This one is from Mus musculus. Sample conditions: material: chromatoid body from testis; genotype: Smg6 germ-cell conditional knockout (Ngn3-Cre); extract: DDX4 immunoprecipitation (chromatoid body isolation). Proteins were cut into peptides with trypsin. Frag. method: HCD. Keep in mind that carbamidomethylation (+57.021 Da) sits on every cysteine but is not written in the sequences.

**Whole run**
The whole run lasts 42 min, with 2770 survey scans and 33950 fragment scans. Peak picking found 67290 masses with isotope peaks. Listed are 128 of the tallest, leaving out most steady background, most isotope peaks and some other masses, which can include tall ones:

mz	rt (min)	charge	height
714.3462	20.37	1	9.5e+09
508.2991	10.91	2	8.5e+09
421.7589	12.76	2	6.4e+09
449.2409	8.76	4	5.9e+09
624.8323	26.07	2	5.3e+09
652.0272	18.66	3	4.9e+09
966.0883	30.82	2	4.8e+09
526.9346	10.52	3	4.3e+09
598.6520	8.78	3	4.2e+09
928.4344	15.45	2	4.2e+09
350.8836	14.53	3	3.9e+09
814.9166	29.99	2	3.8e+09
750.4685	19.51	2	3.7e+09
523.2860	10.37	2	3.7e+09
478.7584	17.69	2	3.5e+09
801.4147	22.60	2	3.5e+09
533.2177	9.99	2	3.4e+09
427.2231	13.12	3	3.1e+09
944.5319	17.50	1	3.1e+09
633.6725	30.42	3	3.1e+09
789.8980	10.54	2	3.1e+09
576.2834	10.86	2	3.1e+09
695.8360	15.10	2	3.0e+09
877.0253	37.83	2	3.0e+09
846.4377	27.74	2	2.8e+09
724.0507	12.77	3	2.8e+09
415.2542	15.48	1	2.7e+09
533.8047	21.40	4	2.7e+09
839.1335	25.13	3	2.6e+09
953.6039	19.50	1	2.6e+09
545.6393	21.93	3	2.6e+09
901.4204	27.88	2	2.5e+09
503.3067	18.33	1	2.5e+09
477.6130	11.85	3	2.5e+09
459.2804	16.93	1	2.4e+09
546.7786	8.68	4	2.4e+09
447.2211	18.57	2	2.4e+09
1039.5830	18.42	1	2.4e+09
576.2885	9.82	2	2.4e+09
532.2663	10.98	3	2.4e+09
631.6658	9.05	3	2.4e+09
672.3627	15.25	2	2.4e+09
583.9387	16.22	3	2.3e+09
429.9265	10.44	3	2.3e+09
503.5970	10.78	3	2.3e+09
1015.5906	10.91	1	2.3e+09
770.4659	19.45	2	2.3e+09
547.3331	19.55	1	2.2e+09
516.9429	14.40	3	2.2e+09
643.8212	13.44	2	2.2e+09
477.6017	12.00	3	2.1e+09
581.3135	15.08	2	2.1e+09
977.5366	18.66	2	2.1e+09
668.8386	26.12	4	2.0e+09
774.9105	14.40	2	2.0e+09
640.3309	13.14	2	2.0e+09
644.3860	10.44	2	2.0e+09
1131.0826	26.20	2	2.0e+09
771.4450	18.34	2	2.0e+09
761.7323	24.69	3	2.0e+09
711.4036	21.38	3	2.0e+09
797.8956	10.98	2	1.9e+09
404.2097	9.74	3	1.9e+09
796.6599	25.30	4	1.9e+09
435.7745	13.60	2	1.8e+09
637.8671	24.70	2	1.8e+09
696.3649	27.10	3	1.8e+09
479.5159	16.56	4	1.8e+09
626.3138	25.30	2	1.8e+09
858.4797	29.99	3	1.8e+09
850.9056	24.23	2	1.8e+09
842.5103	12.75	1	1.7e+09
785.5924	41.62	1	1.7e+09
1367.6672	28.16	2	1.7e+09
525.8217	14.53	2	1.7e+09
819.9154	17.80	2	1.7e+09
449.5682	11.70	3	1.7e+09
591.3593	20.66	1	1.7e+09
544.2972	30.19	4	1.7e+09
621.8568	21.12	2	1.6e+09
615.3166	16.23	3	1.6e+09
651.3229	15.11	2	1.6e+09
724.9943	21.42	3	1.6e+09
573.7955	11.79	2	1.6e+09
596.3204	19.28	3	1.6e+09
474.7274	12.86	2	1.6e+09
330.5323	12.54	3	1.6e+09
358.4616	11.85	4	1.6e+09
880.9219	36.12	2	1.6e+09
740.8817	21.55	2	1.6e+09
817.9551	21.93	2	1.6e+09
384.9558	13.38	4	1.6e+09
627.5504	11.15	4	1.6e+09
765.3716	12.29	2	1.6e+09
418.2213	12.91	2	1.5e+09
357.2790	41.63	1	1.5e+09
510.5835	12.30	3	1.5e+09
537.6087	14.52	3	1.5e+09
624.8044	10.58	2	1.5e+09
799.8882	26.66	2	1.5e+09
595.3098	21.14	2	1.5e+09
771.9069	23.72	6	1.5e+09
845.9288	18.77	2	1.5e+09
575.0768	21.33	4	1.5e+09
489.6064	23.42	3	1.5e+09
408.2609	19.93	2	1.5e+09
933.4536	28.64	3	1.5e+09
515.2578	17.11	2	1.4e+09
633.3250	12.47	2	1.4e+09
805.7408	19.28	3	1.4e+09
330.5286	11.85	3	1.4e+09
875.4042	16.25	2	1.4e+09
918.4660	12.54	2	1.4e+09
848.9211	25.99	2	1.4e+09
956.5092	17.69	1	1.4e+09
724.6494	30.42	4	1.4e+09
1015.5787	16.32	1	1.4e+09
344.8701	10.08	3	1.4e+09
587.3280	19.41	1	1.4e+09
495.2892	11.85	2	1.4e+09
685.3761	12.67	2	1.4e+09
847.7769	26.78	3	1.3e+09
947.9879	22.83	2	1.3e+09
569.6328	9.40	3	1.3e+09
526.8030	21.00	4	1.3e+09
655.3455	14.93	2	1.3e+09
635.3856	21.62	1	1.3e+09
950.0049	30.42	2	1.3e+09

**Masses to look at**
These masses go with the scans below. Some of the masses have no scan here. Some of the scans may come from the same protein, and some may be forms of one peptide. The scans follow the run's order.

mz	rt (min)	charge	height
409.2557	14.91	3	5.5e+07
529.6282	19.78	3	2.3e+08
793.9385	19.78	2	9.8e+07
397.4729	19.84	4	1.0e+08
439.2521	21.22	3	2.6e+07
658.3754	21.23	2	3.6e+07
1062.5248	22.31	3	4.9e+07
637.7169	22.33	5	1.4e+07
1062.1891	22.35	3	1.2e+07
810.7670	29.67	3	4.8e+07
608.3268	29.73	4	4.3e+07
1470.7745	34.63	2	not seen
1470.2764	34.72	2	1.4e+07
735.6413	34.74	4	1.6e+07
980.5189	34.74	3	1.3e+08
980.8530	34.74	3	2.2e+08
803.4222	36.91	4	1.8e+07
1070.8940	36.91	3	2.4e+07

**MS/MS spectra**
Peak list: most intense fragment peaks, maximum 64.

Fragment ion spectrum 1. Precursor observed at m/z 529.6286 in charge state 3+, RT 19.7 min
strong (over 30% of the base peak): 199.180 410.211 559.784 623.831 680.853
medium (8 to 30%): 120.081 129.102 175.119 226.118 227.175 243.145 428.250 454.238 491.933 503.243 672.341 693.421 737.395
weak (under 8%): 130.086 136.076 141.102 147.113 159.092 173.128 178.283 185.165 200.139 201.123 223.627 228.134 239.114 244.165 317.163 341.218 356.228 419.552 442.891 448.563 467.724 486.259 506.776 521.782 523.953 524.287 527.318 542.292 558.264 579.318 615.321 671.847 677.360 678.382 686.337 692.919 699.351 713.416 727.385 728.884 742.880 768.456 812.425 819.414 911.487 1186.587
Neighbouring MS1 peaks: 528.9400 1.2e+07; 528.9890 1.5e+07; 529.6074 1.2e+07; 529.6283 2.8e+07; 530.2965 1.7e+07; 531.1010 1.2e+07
ID: LLNKLADLMERDR, 0.99
Protein: Aldehyde dehydrogenase 1A1 (Aldh1a1, P24549) (or a close relative)
Peak labels: y1+ 175.119, a2+ 199.180, LN-CO internal 200.139, y3++ 223.627, b2+ 227.175, LN internal 228.134, NK internal 243.145, b3+ 341.218, LNK internal 356.228, y6++ 410.211, KLAD internal 428.250, y11+++ 454.238, y7++ 467.724, y12+++ 491.933, y8++ 503.243, precursor-NH3+++ 523.953, precursor-NH3+++ M+1 524.287, y4-NH3+ 558.264, y9++ 559.784, y10-NH3++ 615.321, y10++ 623.831, y11-H2O++ 671.847, y11-NH3++ 672.341, y11++ 680.853, y12-NH3++ 728.884, y12++ 737.395, b7+ 768.456, y6+ 819.414

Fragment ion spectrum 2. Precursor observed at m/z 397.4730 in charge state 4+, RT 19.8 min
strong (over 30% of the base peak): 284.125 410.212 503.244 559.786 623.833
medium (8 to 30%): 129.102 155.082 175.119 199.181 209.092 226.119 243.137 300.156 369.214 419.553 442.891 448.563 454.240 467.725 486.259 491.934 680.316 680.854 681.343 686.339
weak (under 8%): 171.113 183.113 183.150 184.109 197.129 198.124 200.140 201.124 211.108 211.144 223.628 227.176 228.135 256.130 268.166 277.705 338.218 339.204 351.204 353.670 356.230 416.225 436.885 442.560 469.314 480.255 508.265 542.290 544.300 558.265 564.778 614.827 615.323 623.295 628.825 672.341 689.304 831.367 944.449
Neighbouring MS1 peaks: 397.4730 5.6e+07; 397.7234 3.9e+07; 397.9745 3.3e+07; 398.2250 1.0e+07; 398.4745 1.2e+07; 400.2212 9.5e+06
The same neutral mass as scan 1, in a different charge state and at about the same time. Recurring here: that scan's y6++, y7++, y8++, y9++, y10++, y11++, y11+++ and y12+++.
ID: LLNKLADLMERDR, 0.99
Protein: Aldehyde dehydrogenase 1A1 (Aldh1a1, P24549) (or a close relative)
Peak labels: y1+ 175.119, a2+ 199.181, LN-CO internal 200.140, y3++ 223.628, b2+ 227.176, LN internal 228.135, LAD internal 300.156, y5++ 353.670, LNK internal 356.230, y6++ 410.212, y10+++ 416.225, y11+++ 454.240, y7++ 467.725, b4+ 469.314, y12+++ 491.934, y8++ 503.244, y4-NH3+ 558.265, y9++ 559.786, y10-H2O++ 614.827, y10-NH3++ 615.323, y10++ 623.833, y11-NH3++ 672.341, y11++ 680.854, y5-NH3+ 689.304

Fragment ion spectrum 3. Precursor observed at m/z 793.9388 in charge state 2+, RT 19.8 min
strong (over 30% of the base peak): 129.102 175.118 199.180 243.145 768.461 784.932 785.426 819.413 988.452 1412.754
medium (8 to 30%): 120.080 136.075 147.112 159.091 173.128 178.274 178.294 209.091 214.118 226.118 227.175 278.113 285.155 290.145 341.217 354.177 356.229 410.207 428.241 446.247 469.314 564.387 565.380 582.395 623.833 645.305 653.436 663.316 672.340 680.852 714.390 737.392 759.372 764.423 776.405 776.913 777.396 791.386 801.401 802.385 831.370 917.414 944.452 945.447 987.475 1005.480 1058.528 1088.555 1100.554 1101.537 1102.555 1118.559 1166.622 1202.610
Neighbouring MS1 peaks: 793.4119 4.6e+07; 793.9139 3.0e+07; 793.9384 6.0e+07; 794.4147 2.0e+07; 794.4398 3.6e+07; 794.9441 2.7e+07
The same neutral mass as scan 2, in a different charge state and at about the same time. Recurring here: that scan's b2+, b4+, y1+, y6++, y10++ and y11++.
ID: LLNKLADLMERDR, 0.99
Protein: Aldehyde dehydrogenase 1A1 (Aldh1a1, P24549) (or a close relative)
Peak labels: y1+ 175.118, a2+ 199.180, b2+ 227.175, NK internal 243.145, y2+ 290.145, b3+ 341.217, LNK internal 356.229, y6++ 410.207, y3-H2O+ 428.241, y3+ 446.247, b4+ 469.314, b5-H2O+ 564.387, b5+ 582.395, y10++ 623.833, b6+ 653.436, y11-NH3++ 672.340, y11++ 680.852, y12++ 737.392, b7+ 768.461, precursor-H2O++ 784.932, precursor-NH3++ 785.426, y6-H2O+ 801.401, y6-NH3+ 802.385, y6+ 819.413, y7-NH3+ 917.414, y8-H2O+ 987.475, y8-NH3+ 988.452, y8+ 1005.480, y9-H2O+ 1100.554, y9-NH3+ 1101.537, y9+ 1118.559, b12+ 1412.754

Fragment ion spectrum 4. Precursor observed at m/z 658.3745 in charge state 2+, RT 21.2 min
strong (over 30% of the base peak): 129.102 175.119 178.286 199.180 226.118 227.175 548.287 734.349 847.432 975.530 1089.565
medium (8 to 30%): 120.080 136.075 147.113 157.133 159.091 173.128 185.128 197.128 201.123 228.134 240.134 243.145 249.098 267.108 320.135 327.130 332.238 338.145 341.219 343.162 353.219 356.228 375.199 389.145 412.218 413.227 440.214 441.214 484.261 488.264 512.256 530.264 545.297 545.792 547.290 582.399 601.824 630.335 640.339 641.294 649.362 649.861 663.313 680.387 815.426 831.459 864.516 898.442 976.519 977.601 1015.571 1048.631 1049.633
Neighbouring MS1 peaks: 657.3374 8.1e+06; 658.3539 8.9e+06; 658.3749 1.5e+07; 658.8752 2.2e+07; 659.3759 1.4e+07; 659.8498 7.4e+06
Relative to scan 2, this peptide measures about 271.13 Da lighter. Shared peaks include that scan's b2+ and y1+. Moved by the same mass, divided by the ion's charge: scan 2's y10++ to 488.264 (y8++ here), y11++ to 545.297 (y9++ here).
ID: LLNKLADLMER, 0.99
Protein: Aldehyde dehydrogenase 1A1 (Aldh1a1, P24549) (or a close relative)
Peak labels: LA-CO internal 157.133, y1+ 175.119, LA internal 185.128, a2+ 199.180, b2+ 227.175, LN internal 228.134, NK internal 243.145, b3+ 341.219, LNK internal 356.228, y8++ 488.264, y9++ 545.297, y4+ 548.287, b5+ 582.399, y10++ 601.824, precursor-H2O++ 649.362, precursor-NH3++ 649.861, y5+ 663.313, y6+ 734.349, y7+ 847.432, b8-NH3+ 864.516, y8+ 975.530, y9+ 1089.565

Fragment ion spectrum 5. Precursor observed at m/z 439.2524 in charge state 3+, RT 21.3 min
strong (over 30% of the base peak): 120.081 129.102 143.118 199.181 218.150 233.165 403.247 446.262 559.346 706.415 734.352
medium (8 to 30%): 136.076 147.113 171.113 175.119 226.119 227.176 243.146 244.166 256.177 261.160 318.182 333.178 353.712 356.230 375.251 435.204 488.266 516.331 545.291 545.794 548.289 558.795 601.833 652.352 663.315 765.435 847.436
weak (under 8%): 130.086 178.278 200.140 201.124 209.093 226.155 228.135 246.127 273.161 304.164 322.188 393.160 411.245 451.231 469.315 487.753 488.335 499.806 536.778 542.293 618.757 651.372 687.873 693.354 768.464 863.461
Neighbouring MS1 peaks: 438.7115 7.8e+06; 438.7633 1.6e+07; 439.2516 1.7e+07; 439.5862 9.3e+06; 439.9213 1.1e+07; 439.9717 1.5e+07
The same neutral mass as scan 4, in a different charge state and at about the same time. Recurring here: scan 4's y1+, y4+, y5+, y6+, y7+, y8++, y9++ and y10++.
ID: LLNKLADLMER, 0.99
Protein: Aldehyde dehydrogenase 1A1 (Aldh1a1, P24549) (or a close relative)
Peak labels: y1+ 175.119, a2+ 199.181, b4-H2O++ 226.155, b2+ 227.176, y2+ 304.164, LNK internal 356.230, y3+ 435.204, b4+ 469.315, y8++ 488.266, y9-NH3++ 536.778, y9++ 545.291, y9++ M+1 545.794, y4+ 548.289, y10++ 601.833, y5+ 663.315, y6+ 734.352, b7+ 768.464, y7+ 847.436

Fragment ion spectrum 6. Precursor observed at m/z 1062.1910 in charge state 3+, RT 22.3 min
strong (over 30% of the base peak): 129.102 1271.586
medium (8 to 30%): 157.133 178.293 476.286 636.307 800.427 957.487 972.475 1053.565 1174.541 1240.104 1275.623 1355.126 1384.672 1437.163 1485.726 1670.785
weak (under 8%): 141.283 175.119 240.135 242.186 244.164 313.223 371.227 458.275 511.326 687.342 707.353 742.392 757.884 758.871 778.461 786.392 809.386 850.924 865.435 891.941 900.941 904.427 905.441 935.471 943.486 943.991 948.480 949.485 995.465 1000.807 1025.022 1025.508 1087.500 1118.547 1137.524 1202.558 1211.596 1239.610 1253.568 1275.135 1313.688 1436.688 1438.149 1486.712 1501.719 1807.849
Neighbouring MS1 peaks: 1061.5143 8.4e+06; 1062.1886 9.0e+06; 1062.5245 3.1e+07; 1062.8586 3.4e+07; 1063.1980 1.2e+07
ID: ALKYCAGWADKIHGQTIPSDGDIFTYTR, 0.99
Protein: Aldehyde dehydrogenase 1A1 (Aldh1a1, P24549)
Peak labels: a2+ 157.133, y1+ 175.119, LK internal 242.186, b3+ 313.223, b4-H2O+ 458.275, b4+ 476.286, b5+ 636.307, y5+ 687.342, b6+ 707.353, b13++ 757.884, b14++ 786.392, y6+ 800.427, b16-H2O++ 891.941, b16++ 900.941, y16++ 904.427, b17-H2O++ 948.480, b17++ 957.487, y8+ 972.475, y26+++ 1000.807, y18++ 1025.022, y9+ 1087.500, y10+ 1174.541, y22++ 1239.610, y22++ M+1 1240.104, y11-H2O+ 1253.568, y11+ 1271.586, y23++ 1275.135, y24++ 1355.126, y12+ 1384.672, y25++ 1436.688, y13+ 1485.726, y15+ 1670.785, y16+ 1807.849

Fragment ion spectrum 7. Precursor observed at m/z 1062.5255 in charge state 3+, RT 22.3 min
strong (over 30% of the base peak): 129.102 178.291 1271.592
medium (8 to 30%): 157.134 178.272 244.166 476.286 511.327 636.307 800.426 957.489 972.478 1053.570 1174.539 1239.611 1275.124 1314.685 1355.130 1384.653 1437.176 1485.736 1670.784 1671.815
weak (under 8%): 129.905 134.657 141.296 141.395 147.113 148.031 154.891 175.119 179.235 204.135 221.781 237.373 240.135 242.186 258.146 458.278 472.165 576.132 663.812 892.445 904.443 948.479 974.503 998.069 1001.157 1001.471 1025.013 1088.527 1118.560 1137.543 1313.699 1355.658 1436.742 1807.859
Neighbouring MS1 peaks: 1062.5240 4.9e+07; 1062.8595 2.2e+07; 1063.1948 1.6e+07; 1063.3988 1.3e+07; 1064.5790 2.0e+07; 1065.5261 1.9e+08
ID: ALKYCAGWADKIHGQTIPSDGDIFTYTR as its M+1 isotope, 0.90
Protein: Aldehyde dehydrogenase 1A1 (Aldh1a1, P24549)
Peak labels: a2+ 157.134, y1+ 175.119, LK internal 242.186, b4-H2O+ 458.278, PSDGD internal 472.165, b4+ 476.286, b5+ 636.307, y6+ 800.426, b16-NH3++ 892.445, y16++ 904.443, b17-H2O++ 948.479, b17++ 957.489, y8+ 972.478, y18++ 1025.013, y10+ 1174.539, y22++ 1239.611, y11+ 1271.592, y23++ 1275.124, y24++ 1355.130, y12+ 1384.653, y13+ 1485.736, y15+ 1670.784, y16+ 1807.859

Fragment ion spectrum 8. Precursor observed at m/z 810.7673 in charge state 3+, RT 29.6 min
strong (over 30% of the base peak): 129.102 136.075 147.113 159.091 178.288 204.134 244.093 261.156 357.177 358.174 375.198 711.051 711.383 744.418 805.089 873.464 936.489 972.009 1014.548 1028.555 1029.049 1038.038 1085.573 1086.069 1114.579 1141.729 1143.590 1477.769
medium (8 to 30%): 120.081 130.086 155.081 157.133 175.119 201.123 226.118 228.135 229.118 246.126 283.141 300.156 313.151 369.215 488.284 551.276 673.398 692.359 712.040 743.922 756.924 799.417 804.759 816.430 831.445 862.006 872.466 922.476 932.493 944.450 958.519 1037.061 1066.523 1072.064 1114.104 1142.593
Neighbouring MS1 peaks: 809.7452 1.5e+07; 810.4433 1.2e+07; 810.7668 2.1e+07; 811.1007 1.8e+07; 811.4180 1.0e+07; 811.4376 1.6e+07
ID: LADLMERDRLLLATMEALNGGK, 0.90
Protein: Aldehyde dehydrogenase 1A1 (Aldh1a1, P24549)
Peak labels: y1-H2O+ 129.102, y1-NH3+ 130.086, y1+ 147.113, a2+ 157.133, y2+ 204.134, y3+ 261.156, b3+ 300.156, y4-NH3+ 358.174, y4+ 375.198, y5+ 488.284, y19+++ 711.051, y19+++ M+1 711.383, y14++ 743.922, precursor-H2O+++ 804.759, precursor-NH3+++ 805.089, b16++ 936.489, b8+ 944.450, b17++ 972.009, b18++ 1028.555, b18++ M+1 1029.049, b19++ 1085.573, b19++ M+1 1086.069, y20-H2O++ 1114.579, b21++ 1142.593

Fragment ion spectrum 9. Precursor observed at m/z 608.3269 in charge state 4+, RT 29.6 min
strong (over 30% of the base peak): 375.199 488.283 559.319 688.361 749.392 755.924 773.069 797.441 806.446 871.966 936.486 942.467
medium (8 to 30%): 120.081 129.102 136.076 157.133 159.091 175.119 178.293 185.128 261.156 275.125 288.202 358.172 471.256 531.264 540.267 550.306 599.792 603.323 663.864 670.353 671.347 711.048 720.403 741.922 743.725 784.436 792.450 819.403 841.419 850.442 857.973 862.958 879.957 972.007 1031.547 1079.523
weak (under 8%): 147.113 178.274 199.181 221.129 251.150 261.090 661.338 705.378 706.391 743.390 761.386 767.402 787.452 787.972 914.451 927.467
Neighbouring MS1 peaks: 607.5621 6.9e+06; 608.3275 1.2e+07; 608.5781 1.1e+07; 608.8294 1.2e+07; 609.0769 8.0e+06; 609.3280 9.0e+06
Same neutral mass as scan 8, at another charge and at about the same time. The peaks in common include scan 8's b16++, b17++, y1+, y3+, y4+, y5+ and y19+++.
ID: LADLMERDRLLLATMEALNGGK, 0.99
Protein: Aldehyde dehydrogenase 1A1 (Aldh1a1, P24549)
Peak labels: y1-H2O+ 129.102, y1+ 147.113, a2+ 157.133, b2+ 185.128, ME internal 261.090, y3+ 261.156, y4-NH3+ 358.172, y4+ 375.199, y5-NH3+ 471.256, y5+ 488.283, y6+ 559.319, b11++ 663.864, y7-H2O+ 670.353, y7+ 688.361, y19+++ 711.048, b12++ 720.403, y20+++ 749.392, b13++ 755.924, y21+++ 773.069, b14-H2O++ 797.441, b14++ 806.446, y8+ 819.403, b15-H2O++ 862.958, b15++ 871.966, b16++ 936.486, b17++ 972.007

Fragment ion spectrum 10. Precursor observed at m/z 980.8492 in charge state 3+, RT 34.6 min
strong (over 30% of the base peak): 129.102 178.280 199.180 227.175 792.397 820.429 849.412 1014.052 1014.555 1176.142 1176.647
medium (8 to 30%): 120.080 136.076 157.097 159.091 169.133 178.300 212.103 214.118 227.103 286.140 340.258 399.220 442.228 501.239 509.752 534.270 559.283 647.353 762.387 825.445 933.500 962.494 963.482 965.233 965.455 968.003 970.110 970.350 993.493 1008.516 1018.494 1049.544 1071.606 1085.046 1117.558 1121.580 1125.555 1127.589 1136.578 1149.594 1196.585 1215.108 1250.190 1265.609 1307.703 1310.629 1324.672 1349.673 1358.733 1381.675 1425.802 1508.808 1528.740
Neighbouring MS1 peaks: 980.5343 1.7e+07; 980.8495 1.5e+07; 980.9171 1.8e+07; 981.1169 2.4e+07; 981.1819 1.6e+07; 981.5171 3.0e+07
ID: LLLATMEALN(deam)GGKVFANAYLSDLGGCIK, 0.90
Protein: Aldehyde dehydrogenase 1A1 (Aldh1a1, P24549)
Peak labels: F immonium 120.080, y1-H2O+ 129.102, Y immonium 136.076, a2+ 199.180, b2+ 227.175, LN(deam)G internal 286.140, b3+ 340.258, y5+ 534.270, y6+ 647.353, y7+ 762.387, b8-H2O+ 825.445, y8+ 849.412, y9+ 962.494, y20++ 1049.544, y21++ 1085.046, y10+ 1125.555, y11+ 1196.585, y23++ 1215.108, y24++ 1265.609, y12+ 1310.629, y13+ 1381.675, y14+ 1528.740

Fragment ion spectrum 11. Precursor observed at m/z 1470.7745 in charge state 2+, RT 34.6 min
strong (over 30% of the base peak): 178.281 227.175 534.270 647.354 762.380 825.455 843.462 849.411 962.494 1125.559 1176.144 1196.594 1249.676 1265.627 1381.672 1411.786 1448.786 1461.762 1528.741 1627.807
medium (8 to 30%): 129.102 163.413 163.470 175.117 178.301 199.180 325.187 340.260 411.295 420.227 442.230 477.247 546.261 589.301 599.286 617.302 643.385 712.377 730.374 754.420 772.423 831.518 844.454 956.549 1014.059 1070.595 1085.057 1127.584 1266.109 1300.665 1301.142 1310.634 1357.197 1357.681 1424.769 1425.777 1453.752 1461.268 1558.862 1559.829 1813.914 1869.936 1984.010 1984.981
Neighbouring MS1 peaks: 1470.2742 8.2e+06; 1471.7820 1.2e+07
ID: LLLATMEALNGGKVFANAYLSDLGGCIK as its M+1 isotope, 0.99
Protein: Aldehyde dehydrogenase 1A1 (Aldh1a1, P24549)
Peak labels: y1-H2O+ 129.102, a2+ 199.180, b2+ 227.175, b3+ 340.260, b4+ 411.295, y3+ 420.227, y4+ 477.247, y5+ 534.270, b6+ 643.385, y6+ 647.354, b7-H2O+ 754.420, y7+ 762.380, b7+ 772.423, b8-H2O+ 825.455, b8+ 843.462, y8+ 849.411, b9+ 956.549, y9+ 962.494, b10+ 1070.595, y10+ 1125.559, y11+ 1196.594, y12+ 1310.634, y26++ 1357.197, y13+ 1381.672, b14+ 1411.786, precursor-H2O++ 1461.268, precursor-NH3++ 1461.762, y14+ 1528.741, b15+ 1558.862, y15+ 1627.807, y18+ 1869.936, y19+ 1984.010

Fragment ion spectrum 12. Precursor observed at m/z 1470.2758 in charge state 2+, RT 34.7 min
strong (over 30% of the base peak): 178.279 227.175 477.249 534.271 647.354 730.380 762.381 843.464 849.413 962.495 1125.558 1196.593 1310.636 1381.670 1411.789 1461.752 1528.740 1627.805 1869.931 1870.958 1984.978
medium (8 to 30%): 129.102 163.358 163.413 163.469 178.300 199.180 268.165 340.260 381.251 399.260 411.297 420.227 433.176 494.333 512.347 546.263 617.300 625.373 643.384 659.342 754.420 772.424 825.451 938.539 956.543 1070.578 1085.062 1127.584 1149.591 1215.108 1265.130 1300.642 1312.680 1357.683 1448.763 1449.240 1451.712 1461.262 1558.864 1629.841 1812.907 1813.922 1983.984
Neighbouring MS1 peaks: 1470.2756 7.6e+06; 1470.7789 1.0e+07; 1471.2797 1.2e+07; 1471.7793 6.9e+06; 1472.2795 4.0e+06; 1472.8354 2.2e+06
Against scan 10, this peptide measures about 0.99 Da lighter. The peaks in common include that scan's y7+, y8+, y9+, y10+, y11+, y12+, y13+ and y14+. Moved by the same mass, divided by the ion's charge: that scan's y24++ to 1265.130.
ID: LLLATMEALNGGKVFANAYLSDLGGCIK, 0.99
Protein: Aldehyde dehydrogenase 1A1 (Aldh1a1, P24549)
Peak labels: y1-H2O+ 129.102, a2+ 199.180, b2+ 227.175, b3+ 340.260, LLAT internal 399.260, b4+ 411.297, y3+ 420.227, ATME internal 433.176, y4+ 477.249, b5-H2O+ 494.333, b5+ 512.347, y5+ 534.271, b6-H2O+ 625.373, b6+ 643.384, y6+ 647.354, b7-H2O+ 754.420, y7+ 762.381, b7+ 772.424, b8-H2O+ 825.451, b8+ 843.464, y8+ 849.413, b9-H2O+ 938.539, b9+ 956.543, y9+ 962.495, b10+ 1070.578, y10+ 1125.558, y11+ 1196.593, y24++ 1265.130, y25++ 1300.642, y12+ 1310.636, y13+ 1381.670, b14+ 1411.789, precursor-H2O++ 1461.262, precursor-NH3++ 1461.752, y14+ 1528.740, b15+ 1558.864, y15+ 1627.805, y17+ 1812.907, y17+ M+1 1813.922, y18+ 1869.931, y19+ 1983.984, y19+ M+1 1984.978

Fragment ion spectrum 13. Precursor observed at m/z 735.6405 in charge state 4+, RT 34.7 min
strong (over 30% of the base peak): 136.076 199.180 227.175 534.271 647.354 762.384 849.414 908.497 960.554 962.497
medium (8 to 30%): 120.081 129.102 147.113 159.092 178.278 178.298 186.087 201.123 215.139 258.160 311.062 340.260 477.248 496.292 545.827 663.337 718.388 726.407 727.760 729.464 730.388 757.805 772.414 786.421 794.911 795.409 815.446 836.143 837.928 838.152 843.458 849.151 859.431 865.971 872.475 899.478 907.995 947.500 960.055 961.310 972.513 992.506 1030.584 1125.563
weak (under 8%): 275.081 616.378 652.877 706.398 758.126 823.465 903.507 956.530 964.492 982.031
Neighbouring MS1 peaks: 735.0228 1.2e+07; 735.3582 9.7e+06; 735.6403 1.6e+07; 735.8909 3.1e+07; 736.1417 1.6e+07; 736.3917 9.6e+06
The same neutral mass as scan 12, at another charge and at about the same time. Shared peaks include scan 12's b8+, y4+, y5+, y6+, y7+, y8+, y9+ and y10+.
ID: LLLATMEALNGGKVFANAYLSDLGGCIK, 0.99
Protein: Aldehyde dehydrogenase 1A1 (Aldh1a1, P24549)
Peak labels: F immonium 120.081, y1-H2O+ 129.102, Y immonium 136.076, y1+ 147.113, AN internal 186.087, a2+ 199.180, LS internal 201.123, b2+ 227.175, GGC internal 275.081, b3+ 340.260, y4+ 477.248, y5+ 534.271, y6+ 647.354, b14++ 706.398, y7+ 762.384, b16++ 815.446, b8+ 843.458, y8+ 849.414, b17++ 872.475, b18-NH3++ 899.478, b18++ 907.995, b18++ M+1 908.497, y9+ 962.497, y19++ 992.506, y10+ 1125.563

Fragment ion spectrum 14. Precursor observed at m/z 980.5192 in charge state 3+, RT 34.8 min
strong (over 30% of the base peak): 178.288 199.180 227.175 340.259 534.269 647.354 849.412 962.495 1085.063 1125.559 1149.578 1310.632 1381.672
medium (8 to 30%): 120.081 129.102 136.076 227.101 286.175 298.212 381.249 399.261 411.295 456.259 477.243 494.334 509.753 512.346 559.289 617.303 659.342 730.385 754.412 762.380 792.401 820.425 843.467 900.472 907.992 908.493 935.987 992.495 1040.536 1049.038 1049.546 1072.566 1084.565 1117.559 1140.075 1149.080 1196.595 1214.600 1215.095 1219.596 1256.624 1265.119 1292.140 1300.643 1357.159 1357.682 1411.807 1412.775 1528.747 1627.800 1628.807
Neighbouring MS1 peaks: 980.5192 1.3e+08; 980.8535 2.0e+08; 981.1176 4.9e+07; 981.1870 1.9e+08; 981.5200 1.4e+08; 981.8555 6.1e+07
The same neutral mass as scan 12, in a different charge state and at about the same time. Recurring here: scan 12's y10+, y11+, y12+, y13+, y14+, y15+, y24++ and y25++.
ID: LLLATMEALNGGKVFANAYLSDLGGCIK, 0.99
Protein: Aldehyde dehydrogenase 1A1 (Aldh1a1, P24549)
Peak labels: F immonium 120.081, y1-H2O+ 129.102, Y immonium 136.076, a2+ 199.180, b2+ 227.175, LAT internal 286.175, LLA internal 298.212, b3+ 340.259, LLAT internal 399.261, b4+ 411.295, y4+ 477.243, b5-H2O+ 494.334, b5+ 512.346, y5+ 534.269, y6+ 647.354, b7-H2O+ 754.412, y7+ 762.380, b8+ 843.467, y8+ 849.412, b18++ 907.992, b18++ M+1 908.493, y9+ 962.495, y19++ 992.495, y20-NH3++ 1040.536, y20++ 1049.038, y20++ M+1 1049.546, y21++ 1084.565, y10+ 1125.559, y22-H2O++ 1140.075, y22++ 1149.080, y22++ M+1 1149.578, y11+ 1196.595, y23++ 1214.600, y23++ M+1 1215.095, y24-NH3++ 1256.624, y24++ 1265.119, y25-NH3++ 1292.140, y25++ 1300.643, y12+ 1310.632, y13+ 1381.672, b14+ 1411.807, y14+ 1528.747, y15+ 1627.800, y15+ M+1 1628.807

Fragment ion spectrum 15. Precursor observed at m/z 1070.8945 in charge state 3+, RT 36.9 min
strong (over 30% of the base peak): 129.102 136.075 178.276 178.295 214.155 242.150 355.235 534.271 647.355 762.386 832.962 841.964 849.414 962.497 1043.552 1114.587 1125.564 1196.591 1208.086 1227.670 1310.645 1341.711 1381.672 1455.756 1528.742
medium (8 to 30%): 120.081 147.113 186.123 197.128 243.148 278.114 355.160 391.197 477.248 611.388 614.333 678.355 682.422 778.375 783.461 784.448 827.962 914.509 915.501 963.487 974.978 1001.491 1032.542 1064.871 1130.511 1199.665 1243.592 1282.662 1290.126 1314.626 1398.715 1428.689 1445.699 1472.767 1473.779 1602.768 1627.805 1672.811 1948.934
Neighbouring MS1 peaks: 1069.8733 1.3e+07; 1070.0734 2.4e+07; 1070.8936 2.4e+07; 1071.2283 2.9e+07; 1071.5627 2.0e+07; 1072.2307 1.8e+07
Compared with scan 12, this peptide measures about 271.12 Da heavier. The peaks in common include that scan's y8+, y9+, y10+, y11+, y12+, y13+, y14+ and y15+. Shifted by that mass: scan 12's b3+ to 611.388 (b5+ here), b4+ to 682.422 (b6+ here), b5+ to 783.461 (b7+ here), b6+ to 914.509 (b8+ here), b7+ to 1043.552 (b9+ here).
ID: DRLLLATMEALNGGKVFANAYLSDLGGCIK, 0.99
Protein: Aldehyde dehydrogenase 1A1 (Aldh1a1, P24549)
Peak labels: F immonium 120.081, y1-H2O+ 129.102, Y immonium 136.075, y1+ 147.113, GK internal 186.123, y4+ 477.248, y5+ 534.271, b5+ 611.388, b11++ 614.333, y6+ 647.355, b6+ 682.422, y7+ 762.386, b7+ 783.461, b16-H2O++ 832.962, b16++ 841.964, y8+ 849.414, b8+ 914.509, b17++ 915.501, y9+ 962.497, y29+++ 1032.542, b9+ 1043.552, precursor-H2O+++ 1064.871, b10+ 1114.587, y10+ 1125.564, y11+ 1196.591, b11+ 1227.670, b24++ 1282.662, y12+ 1310.645, b12+ 1341.711, y13+ 1381.672, b13+ 1398.715, b14+ 1455.756, y14+ 1528.742, y15+ 1627.805

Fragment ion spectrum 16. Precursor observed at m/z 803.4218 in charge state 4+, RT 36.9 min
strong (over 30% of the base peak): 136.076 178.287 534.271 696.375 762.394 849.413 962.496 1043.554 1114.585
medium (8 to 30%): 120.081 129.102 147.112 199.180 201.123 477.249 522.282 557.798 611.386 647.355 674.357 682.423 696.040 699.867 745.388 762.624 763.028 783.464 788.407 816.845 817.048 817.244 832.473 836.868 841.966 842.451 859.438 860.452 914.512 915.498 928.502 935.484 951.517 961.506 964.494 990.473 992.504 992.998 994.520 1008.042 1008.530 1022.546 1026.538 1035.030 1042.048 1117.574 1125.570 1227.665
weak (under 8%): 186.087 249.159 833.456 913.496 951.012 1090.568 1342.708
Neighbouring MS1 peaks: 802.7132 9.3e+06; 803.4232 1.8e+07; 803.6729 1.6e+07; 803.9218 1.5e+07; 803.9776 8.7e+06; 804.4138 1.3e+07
The same neutral mass as scan 15, in a different charge state and at about the same time. Shared peaks include scan 15's b17++, y1+, y4+, y5+, y6+, y8+, y9+ and y10+.
ID: DRLLLATMEALNGGKVFANAYLSDLGGCIK, 0.99
Protein: Aldehyde dehydrogenase 1A1 (Aldh1a1, P24549)
Peak labels: F immonium 120.081, y1-H2O+ 129.102, Y immonium 136.076, y1+ 147.112, AN internal 186.087, LS internal 201.123, y4+ 477.249, b9++ 522.282, y5+ 534.271, b10++ 557.798, b5+ 611.386, y6+ 647.355, b6+ 682.423, b20+++ 696.040, b20+++ M+1 696.375, b13++ 699.867, b7+ 783.464, b16-NH3++ 833.456, b16++ 841.966, y8+ 849.413, b8+ 914.512, b17++ 915.498, y18++ 935.484, b18++ 951.012, b18++ M+1 951.517, y9+ 962.496, y19++ 992.504, y19++ M+1 992.998, b19++ 1008.042, b9-NH3+ 1026.538, b20-NH3++ 1035.030, b9+ 1043.554, b10+ 1114.585, y10+ 1125.570, b11+ 1227.665

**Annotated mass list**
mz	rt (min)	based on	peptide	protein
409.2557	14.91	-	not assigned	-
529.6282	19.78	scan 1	LLNKLADLMERDR	Aldh1a1 (or a close relative)
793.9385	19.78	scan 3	LLNKLADLMERDR	Aldh1a1 (or a close relative)
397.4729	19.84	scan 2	LLNKLADLMERDR	Aldh1a1 (or a close relative)
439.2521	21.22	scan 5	LLNKLADLMER	Aldh1a1 (or a close relative)
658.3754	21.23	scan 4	LLNKLADLMER	Aldh1a1 (or a close relative)
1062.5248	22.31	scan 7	ALKYCAGWADKIHGQTIPSDGDIFTYTR as its M+1 isotope	Aldh1a1
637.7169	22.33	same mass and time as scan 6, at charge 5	ALKYCAGWADKIHGQTIPSDGDIFTYTR	Aldh1a1
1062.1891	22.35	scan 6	ALKYCAGWADKIHGQTIPSDGDIFTYTR	Aldh1a1
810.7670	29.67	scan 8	LADLMERDRLLLATMEALNGGK	Aldh1a1
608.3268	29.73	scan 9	LADLMERDRLLLATMEALNGGK	Aldh1a1
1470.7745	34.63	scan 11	LLLATMEALNGGKVFANAYLSDLGGCIK as its M+1 isotope	Aldh1a1
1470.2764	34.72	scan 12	LLLATMEALNGGKVFANAYLSDLGGCIK	Aldh1a1
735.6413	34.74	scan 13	LLLATMEALNGGKVFANAYLSDLGGCIK	Aldh1a1
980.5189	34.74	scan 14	LLLATMEALNGGKVFANAYLSDLGGCIK	Aldh1a1
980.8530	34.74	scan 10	LLLATMEALN(deam)GGKVFANAYLSDLGGCIK	Aldh1a1
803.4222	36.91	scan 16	DRLLLATMEALNGGKVFANAYLSDLGGCIK	Aldh1a1
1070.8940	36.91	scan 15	DRLLLATMEALNGGKVFANAYLSDLGGCIK	Aldh1a1

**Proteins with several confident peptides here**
- Scans 1, 2, 3, 4, 5, 6, 7, 8, 9, 10, 11, 12, 13, 14, 15 and 16: 6 peptides of Aldehyde dehydrogenase 1A1 (Aldh1a1, P24549). These scans cover residues 88-156 of its 501 residues. 2 of the peptides could also come from a close relative.